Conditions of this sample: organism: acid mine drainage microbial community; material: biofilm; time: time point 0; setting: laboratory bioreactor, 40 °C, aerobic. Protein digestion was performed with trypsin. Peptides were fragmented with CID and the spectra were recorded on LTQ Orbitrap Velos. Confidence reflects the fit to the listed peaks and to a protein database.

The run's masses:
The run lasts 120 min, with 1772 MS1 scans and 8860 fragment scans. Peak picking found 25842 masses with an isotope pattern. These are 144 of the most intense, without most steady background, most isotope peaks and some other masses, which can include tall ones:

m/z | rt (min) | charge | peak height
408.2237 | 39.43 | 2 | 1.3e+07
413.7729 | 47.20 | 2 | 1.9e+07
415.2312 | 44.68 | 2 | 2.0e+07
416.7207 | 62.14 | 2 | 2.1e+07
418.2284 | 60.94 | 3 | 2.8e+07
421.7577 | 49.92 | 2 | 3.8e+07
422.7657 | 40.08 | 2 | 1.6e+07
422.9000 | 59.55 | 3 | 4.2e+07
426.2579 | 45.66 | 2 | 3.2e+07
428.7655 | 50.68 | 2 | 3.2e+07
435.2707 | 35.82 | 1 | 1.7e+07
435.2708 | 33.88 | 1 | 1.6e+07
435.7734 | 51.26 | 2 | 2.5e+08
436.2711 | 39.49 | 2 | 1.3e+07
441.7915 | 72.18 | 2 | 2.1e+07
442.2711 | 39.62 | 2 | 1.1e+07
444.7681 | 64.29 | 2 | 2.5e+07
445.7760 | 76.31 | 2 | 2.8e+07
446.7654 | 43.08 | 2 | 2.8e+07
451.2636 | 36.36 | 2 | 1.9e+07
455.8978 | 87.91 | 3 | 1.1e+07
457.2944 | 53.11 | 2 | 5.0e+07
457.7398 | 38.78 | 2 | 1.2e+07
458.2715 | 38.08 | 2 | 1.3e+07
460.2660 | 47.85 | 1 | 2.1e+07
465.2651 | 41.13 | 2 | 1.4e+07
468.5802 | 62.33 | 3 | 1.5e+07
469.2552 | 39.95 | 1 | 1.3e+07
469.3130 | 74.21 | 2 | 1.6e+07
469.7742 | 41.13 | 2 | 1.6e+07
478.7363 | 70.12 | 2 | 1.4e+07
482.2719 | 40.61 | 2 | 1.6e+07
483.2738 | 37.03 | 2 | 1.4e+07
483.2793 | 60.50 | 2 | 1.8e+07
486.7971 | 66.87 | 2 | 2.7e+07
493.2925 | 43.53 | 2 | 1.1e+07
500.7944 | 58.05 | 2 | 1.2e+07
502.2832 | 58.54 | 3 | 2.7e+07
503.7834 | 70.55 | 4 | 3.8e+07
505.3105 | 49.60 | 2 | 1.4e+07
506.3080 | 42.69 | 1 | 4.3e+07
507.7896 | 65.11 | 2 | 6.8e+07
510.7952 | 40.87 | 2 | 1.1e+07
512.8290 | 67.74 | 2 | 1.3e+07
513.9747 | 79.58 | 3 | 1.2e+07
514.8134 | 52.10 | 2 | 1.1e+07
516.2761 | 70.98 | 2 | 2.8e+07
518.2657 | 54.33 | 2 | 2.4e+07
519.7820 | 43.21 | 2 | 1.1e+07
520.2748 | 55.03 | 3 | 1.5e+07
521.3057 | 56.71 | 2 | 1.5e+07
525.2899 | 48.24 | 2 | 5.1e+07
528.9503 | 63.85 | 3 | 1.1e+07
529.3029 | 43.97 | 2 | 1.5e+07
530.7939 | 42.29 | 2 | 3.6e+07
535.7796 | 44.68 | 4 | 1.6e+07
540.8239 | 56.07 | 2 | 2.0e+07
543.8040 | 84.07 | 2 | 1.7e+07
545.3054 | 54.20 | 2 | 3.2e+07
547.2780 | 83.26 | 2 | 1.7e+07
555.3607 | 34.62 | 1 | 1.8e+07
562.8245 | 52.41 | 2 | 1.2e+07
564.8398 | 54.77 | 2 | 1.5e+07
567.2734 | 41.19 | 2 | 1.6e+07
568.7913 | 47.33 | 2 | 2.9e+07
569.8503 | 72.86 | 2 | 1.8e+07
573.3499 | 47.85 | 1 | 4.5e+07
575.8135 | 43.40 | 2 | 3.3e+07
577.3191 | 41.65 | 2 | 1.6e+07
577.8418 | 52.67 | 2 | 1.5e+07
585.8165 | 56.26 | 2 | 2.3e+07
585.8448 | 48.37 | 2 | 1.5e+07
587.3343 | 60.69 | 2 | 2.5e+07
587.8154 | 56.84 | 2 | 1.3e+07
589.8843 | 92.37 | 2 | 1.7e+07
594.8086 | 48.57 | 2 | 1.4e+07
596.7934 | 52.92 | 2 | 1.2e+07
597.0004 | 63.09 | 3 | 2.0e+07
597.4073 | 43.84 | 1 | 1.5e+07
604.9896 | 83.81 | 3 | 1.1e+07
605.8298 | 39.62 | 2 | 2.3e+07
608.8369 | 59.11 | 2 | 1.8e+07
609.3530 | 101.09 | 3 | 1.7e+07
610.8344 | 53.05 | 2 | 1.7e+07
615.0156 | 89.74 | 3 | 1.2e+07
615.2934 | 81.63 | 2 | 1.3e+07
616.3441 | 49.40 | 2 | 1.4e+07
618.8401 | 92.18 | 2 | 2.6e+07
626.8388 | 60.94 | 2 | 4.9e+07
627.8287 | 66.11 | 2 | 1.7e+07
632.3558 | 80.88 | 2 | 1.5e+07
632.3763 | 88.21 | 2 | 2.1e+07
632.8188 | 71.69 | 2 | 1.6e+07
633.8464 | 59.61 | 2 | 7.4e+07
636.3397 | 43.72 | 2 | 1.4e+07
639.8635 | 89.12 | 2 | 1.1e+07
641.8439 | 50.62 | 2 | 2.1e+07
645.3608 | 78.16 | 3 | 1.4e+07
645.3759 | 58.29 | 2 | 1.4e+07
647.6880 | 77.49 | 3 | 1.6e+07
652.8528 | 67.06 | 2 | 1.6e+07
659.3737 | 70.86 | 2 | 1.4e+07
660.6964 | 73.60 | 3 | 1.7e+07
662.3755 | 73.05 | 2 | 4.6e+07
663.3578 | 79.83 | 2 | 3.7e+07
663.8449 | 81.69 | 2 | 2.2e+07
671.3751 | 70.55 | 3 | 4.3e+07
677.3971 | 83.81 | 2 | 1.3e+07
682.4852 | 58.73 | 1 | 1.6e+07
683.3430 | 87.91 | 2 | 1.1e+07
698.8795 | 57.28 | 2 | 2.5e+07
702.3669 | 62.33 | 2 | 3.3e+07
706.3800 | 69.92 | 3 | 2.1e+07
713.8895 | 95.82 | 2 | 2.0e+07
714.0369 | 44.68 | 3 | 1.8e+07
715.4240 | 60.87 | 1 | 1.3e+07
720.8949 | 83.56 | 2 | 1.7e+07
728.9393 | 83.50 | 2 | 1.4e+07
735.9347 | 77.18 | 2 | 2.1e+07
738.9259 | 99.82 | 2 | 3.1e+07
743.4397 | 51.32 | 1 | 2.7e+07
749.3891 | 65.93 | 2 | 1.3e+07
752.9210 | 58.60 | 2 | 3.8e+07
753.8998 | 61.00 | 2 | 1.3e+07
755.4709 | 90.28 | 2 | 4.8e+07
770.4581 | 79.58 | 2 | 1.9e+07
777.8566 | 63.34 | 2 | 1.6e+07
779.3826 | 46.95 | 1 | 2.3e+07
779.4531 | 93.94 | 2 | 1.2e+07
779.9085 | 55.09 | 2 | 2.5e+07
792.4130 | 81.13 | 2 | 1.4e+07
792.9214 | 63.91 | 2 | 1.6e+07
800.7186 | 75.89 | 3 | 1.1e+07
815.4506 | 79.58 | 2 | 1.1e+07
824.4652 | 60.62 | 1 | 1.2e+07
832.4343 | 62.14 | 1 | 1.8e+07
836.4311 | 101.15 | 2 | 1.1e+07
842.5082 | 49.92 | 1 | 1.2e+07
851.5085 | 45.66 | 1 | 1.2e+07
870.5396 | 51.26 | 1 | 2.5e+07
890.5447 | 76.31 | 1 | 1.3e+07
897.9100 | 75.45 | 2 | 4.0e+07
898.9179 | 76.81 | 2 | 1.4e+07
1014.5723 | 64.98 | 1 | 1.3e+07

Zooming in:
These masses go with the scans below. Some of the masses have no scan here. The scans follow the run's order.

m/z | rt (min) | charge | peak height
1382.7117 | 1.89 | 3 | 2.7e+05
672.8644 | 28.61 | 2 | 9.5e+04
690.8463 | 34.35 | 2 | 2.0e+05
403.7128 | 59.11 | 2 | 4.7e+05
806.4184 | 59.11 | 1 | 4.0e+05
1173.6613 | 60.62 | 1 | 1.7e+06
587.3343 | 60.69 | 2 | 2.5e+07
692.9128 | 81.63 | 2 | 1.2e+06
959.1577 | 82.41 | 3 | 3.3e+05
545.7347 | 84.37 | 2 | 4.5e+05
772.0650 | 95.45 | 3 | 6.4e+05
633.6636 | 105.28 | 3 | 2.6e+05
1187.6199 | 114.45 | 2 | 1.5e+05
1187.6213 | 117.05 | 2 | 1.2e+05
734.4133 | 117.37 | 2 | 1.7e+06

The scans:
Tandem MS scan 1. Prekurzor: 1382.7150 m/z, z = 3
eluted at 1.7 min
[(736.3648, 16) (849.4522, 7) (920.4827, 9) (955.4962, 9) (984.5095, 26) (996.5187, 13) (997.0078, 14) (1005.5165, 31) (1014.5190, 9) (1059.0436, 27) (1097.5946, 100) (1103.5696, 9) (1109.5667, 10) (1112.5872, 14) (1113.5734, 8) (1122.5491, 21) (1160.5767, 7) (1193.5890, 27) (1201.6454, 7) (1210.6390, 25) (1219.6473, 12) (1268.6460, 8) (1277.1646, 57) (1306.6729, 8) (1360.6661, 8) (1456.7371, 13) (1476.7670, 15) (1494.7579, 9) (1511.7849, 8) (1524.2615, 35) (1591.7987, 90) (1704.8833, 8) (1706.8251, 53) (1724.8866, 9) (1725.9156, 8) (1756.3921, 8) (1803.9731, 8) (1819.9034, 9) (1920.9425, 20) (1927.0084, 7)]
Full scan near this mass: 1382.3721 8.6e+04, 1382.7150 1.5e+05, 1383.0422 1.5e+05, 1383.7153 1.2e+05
Ranking: no confident match

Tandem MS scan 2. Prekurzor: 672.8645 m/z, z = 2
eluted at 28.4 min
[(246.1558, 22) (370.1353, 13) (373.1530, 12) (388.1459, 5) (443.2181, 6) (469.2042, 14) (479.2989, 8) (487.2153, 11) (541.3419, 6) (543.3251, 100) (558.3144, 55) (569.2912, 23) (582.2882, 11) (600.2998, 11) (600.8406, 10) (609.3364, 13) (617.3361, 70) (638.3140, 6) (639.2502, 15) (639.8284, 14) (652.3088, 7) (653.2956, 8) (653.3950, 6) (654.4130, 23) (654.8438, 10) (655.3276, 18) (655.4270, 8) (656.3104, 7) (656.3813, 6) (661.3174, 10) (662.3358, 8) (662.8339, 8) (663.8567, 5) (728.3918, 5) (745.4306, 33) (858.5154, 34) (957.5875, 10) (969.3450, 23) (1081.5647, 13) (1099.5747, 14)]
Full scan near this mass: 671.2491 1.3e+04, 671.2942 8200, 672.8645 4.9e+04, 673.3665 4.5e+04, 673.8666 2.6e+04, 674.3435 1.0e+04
Ranking:
  SGN(+0.98)GAVLKGGKEAR [0.99]
Peaks accounted for:
- y2+, 246.1558
- b5-H2O+, 370.1353
- b5+, 388.1459
- b6-H2O+, 469.2042
- y9++, 479.2989
- b6+, 487.2153
- y11++, 543.3251
- b7-H2O+, 582.2882
- b7+, 600.2998
- y12++, 600.8406
- y6+, 617.3361
- parent-H2O++, 663.8567
- b8+, 728.3918
- y7+, 745.4306
- y8+, 858.5154
- y9+, 957.5875
- b12-H2O+, 1081.5647
- b12+, 1099.5747

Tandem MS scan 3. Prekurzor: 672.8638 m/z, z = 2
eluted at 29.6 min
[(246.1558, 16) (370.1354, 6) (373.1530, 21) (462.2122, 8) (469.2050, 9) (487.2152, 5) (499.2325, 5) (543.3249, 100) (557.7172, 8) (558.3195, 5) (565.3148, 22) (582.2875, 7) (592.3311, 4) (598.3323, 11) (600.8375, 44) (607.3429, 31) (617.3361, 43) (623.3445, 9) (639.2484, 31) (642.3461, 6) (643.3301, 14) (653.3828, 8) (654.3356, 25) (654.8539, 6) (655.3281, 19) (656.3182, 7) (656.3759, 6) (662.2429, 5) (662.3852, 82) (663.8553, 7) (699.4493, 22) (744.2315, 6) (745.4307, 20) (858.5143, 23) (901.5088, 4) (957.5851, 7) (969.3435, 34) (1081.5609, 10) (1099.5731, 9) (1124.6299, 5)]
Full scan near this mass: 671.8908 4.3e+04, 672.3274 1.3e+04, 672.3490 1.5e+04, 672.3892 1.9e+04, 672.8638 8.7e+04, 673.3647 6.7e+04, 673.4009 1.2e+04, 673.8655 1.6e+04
Same precursor as scan 2. The peaks in common include scan 2's b12+, y2+, y6+, y7+, y8+, y9+, y11++ and y12++.
Ranking:
  SGN(+0.98)GAVLKGGKEAR [0.99]
Peaks accounted for:
- y2+, 246.1558
- b5-H2O+, 370.1354
- b6-H2O+, 469.2050
- b6+, 487.2152
- y11++, 543.3249
- b7-H2O+, 582.2875
- y12++, 600.8375
- y6+, 617.3361
- parent-H2O++, 663.8553
- y7+, 745.4307
- y8+, 858.5143
- y9+, 957.5851
- b12-H2O+, 1081.5609
- b12+, 1099.5731

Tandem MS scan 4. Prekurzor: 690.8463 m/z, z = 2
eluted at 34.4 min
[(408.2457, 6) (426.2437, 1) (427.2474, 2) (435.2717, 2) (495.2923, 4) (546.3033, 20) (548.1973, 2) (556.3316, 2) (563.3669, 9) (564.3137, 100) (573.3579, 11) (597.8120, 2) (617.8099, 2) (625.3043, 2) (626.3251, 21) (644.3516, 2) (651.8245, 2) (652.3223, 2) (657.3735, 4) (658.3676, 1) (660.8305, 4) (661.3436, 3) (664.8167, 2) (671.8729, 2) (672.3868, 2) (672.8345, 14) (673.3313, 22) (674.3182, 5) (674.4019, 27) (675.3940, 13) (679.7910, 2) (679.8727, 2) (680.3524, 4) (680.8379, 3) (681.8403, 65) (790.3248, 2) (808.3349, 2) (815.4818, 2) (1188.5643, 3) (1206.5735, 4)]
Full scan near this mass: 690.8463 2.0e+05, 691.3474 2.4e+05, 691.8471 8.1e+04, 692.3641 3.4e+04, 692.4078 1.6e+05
Ranking: not identified

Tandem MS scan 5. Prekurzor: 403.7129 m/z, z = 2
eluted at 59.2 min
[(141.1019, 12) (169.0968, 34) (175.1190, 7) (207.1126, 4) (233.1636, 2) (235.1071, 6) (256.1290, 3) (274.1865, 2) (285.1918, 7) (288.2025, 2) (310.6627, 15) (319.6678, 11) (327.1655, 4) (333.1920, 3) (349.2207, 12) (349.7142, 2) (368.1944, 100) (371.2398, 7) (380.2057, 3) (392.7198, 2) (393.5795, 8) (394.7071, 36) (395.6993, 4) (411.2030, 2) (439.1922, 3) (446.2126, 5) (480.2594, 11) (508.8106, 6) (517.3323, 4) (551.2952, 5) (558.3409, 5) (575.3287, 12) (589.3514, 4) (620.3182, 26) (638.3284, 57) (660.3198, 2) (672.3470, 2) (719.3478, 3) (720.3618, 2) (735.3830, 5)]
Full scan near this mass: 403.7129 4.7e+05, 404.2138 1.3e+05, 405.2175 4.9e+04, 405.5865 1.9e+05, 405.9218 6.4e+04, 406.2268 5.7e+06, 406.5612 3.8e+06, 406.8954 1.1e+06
Ranking:
  APSAFWK [0.99]
Peaks accounted for:
- a2+, 141.1019
- b2+, 169.0968
- b3+, 256.1290
- y5-H2O++, 310.6627
- y5++, 319.6678
- b4+, 327.1655
- y2+, 333.1920
- y6++, 368.1944
- parent-H2O++, 394.7071
- y3+, 480.2594
- y4+, 551.2952
- y5-H2O+, 620.3182
- y5+, 638.3284
- y6+, 735.3830

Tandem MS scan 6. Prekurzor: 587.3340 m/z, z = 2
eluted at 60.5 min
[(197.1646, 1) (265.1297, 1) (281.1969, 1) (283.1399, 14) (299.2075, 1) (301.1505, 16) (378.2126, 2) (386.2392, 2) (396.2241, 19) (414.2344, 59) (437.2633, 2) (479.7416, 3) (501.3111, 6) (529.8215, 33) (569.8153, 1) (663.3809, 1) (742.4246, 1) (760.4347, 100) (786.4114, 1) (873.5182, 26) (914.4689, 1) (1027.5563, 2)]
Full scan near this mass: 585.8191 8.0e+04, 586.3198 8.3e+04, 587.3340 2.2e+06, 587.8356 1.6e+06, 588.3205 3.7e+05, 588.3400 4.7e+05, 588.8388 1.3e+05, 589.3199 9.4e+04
Ranking:
  DGKLPAGFQLK [0.99]
Peaks accounted for:
- b3-H2O+, 283.1399
- int. GKL, 299.2075
- b3+, 301.1505
- a4+, 386.2392
- b4-H2O+, 396.2241
- b4+, 414.2344
- y8++, 437.2633
- y9++, 501.3111
- y10++, 529.8215
- y6+, 663.3809
- y7+, 760.4347
- b8+, 786.4114
- y8+, 873.5182
- b9+, 914.4689
- b10+, 1027.5563

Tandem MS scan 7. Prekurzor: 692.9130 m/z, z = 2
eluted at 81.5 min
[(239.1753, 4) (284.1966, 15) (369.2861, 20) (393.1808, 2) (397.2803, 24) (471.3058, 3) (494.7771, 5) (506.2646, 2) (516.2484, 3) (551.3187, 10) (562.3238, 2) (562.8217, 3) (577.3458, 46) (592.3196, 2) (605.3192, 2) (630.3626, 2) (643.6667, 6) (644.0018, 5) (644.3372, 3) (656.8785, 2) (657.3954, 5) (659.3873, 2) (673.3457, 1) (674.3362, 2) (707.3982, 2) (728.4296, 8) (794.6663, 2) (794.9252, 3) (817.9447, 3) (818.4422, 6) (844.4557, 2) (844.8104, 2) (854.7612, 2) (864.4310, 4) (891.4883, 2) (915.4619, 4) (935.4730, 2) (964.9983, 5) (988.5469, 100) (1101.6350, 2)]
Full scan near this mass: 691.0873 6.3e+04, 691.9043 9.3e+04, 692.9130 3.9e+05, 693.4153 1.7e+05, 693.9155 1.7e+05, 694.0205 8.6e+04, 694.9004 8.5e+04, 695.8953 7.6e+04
Ranking:
  LGIIPYPGTLNVK [0.85]
Peaks accounted for:
- b3+, 284.1966
- a4+, 369.2861
- b4+, 397.2803
- y9++, 494.7771
- int. PYPGT, 516.2484
- y10++, 551.3187
- b6+, 657.3954
- y7+, 728.4296
- y8+, 891.4883
- y9+, 988.5469
- y10+, 1101.6350

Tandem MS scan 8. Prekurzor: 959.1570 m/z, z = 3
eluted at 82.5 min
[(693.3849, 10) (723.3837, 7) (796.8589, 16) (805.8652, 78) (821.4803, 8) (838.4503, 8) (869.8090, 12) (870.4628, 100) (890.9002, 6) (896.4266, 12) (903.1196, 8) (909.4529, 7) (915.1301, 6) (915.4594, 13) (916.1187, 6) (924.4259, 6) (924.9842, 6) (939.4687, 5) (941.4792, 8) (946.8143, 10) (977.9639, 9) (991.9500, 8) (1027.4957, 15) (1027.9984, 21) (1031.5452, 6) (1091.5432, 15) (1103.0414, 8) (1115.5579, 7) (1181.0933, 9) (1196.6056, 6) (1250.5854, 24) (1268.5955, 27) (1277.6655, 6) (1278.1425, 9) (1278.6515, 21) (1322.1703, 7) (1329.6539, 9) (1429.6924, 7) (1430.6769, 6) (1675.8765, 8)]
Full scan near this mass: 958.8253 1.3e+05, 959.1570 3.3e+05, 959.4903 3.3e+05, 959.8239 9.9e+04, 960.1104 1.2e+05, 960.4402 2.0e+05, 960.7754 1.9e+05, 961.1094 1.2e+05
Ranking:
  AIESLGVPRDFEDSTAEHVKPLYSTI picked at isotope +1 [0.90]
Peaks accounted for:
- y6+, 693.3849
- y13++, 723.3837
- y7+, 821.4803
- b18++, 977.9639
- b19++, 1027.4957
- b19++ isotope, 1027.9984
- b20++, 1091.5432
- y19++, 1103.0414
- y21++, 1181.0933
- b22++, 1196.6056
- b23++, 1278.1425
- b23++ isotope, 1278.6515
- b13+, 1429.6924

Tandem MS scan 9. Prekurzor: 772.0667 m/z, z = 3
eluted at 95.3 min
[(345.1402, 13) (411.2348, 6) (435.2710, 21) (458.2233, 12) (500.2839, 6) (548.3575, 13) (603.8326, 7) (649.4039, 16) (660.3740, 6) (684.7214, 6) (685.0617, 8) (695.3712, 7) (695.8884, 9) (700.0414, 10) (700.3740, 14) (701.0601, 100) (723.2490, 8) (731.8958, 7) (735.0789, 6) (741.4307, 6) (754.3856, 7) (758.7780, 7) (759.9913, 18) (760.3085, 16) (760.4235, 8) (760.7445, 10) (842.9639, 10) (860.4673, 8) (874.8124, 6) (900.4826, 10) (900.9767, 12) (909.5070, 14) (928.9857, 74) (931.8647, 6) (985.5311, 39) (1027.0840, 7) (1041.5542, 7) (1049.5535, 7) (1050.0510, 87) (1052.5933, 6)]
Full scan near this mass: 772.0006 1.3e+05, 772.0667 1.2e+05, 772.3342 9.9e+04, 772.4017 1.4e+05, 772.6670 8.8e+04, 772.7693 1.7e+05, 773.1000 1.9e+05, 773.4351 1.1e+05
Ranking:
  SQQ(+0.98)LGDFFALSQLGHPVAELR [0.55]
  SQ(+0.98)QLGDFFALSQLGHPVAELR [0.35]
The peaks do not settle the modification site.
Peaks accounted for under the best match:
- b3+, 345.1402
- y7++, 411.2348
- b4+, 458.2233
- y11++, 603.8326
- y12++, 660.3740
- y13++, 695.8884
- b7-NH3+, 760.3085
- y14-H2O++, 760.4235
- y15++, 842.9639
- y8-H2O+, 860.4673
- y16++, 900.4826
- y16++ isotope, 900.9767
- y17++, 928.9857
- y18++, 985.5311
- y19++, 1050.0510

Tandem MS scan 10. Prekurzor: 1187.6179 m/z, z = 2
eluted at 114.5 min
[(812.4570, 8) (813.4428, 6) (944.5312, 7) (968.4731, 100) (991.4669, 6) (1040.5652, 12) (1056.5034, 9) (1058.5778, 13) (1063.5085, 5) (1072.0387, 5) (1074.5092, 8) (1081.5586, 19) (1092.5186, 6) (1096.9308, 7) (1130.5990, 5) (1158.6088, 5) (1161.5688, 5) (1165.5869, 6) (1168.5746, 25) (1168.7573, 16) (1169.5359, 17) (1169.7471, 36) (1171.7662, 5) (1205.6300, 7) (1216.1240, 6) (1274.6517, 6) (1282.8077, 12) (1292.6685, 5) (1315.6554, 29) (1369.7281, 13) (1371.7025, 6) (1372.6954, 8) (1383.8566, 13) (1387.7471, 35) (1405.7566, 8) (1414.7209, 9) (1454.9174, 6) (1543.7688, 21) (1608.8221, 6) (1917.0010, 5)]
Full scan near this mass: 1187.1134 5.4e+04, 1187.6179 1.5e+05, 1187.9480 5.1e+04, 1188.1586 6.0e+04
Ranking:
  SGLTVTGTIEVFSLPEGFVYEK picked at isotope +1 [0.90]
Peaks accounted for:
- b9-H2O+, 812.4570
- y8+, 968.4731
- b11-H2O+, 1040.5652
- b11+, 1058.5778
- y9+, 1081.5586
- y10+, 1168.5746
- b12+, 1205.6300
- b13-H2O+, 1274.6517
- b13+, 1292.6685
- y11+, 1315.6554
- b14-H2O+, 1387.7471
- b14+, 1405.7566
- y12+, 1414.7209
- y13+, 1543.7688
- b19-H2O+, 1917.0010

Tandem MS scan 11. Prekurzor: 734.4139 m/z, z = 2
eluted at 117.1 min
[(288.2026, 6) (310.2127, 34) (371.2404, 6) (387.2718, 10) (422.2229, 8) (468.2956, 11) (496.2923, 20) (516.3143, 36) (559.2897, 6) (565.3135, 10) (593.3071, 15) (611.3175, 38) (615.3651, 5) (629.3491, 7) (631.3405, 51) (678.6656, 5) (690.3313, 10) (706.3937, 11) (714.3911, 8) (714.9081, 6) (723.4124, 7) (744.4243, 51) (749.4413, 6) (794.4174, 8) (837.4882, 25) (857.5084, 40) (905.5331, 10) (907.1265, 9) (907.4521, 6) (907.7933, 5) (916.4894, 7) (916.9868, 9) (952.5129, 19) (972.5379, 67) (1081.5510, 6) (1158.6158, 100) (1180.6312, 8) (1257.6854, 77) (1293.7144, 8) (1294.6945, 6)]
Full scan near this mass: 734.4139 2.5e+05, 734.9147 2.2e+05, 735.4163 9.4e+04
Ranking:
  PIVWDILDEVIR [0.99]
Peaks accounted for:
- y2+, 288.2026
- b3+, 310.2127
- y3+, 387.2718
- a4+, 468.2956
- b4+, 496.2923
- y4+, 516.3143
- b5-H2O+, 593.3071
- b5+, 611.3175
- y10++, 629.3491
- y5+, 631.3405
- b6-H2O+, 706.3937
- y6+, 744.4243
- b7+, 837.4882
- y7+, 857.5084
- b8+, 952.5129
- y8+, 972.5379
- b9+, 1081.5510
- y9+, 1158.6158
- b10+, 1180.6312
- y10+, 1257.6854
- b11+, 1293.7144

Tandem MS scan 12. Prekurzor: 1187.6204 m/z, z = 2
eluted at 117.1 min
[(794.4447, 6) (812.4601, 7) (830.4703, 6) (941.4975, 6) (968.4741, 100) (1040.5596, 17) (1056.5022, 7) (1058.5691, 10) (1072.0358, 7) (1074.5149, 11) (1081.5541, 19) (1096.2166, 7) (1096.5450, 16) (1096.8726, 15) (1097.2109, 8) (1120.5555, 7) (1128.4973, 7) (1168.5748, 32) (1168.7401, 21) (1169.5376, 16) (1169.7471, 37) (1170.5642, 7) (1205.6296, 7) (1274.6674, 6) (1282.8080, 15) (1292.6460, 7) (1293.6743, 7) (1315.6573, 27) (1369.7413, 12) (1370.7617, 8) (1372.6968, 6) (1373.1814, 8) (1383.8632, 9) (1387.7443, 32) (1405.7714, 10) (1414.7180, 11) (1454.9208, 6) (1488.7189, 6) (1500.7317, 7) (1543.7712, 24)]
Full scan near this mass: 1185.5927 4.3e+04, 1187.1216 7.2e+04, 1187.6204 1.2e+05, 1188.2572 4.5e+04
Ranking:
  SGLTVTGTIEVFSLPEGFVYEK picked at isotope +1 [0.90]
Peaks accounted for:
- b9-H2O+, 812.4601
- b9+, 830.4703
- b10-H2O+, 941.4975
- y8+, 968.4741
- b11-H2O+, 1040.5596
- b11+, 1058.5691
- y9+, 1081.5541
- y10+, 1168.5748
- b12+, 1205.6296
- b13-H2O+, 1274.6674
- y11+, 1315.6573
- b14-H2O+, 1387.7443
- b14+, 1405.7714
- y12+, 1414.7180
- y13+, 1543.7712

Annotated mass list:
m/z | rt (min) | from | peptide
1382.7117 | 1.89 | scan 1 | unlabelled
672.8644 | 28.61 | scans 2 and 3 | SGN(+0.98)GAVLKGGKEAR
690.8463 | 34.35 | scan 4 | unlabelled
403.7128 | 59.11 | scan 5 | APSAFWK
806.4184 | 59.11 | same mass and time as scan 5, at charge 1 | APSAFWK
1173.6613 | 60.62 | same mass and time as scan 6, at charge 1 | DGKLPAGFQLK
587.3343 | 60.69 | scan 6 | DGKLPAGFQLK
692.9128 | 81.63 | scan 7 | LGIIPYPGTLNVK
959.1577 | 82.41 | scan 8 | AIESLGVPRDFEDSTAEHVKPLYSTI picked at isotope +1
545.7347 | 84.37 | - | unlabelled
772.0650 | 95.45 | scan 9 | SQQ(+0.98)LGDFFALSQLGHPVAELR (site uncertain)
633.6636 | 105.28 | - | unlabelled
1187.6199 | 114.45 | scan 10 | SGLTVTGTIEVFSLPEGFVYEK picked at isotope +1
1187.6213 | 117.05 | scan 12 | SGLTVTGTIEVFSLPEGFVYEK picked at isotope +1
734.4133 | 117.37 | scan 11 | PIVWDILDEVIR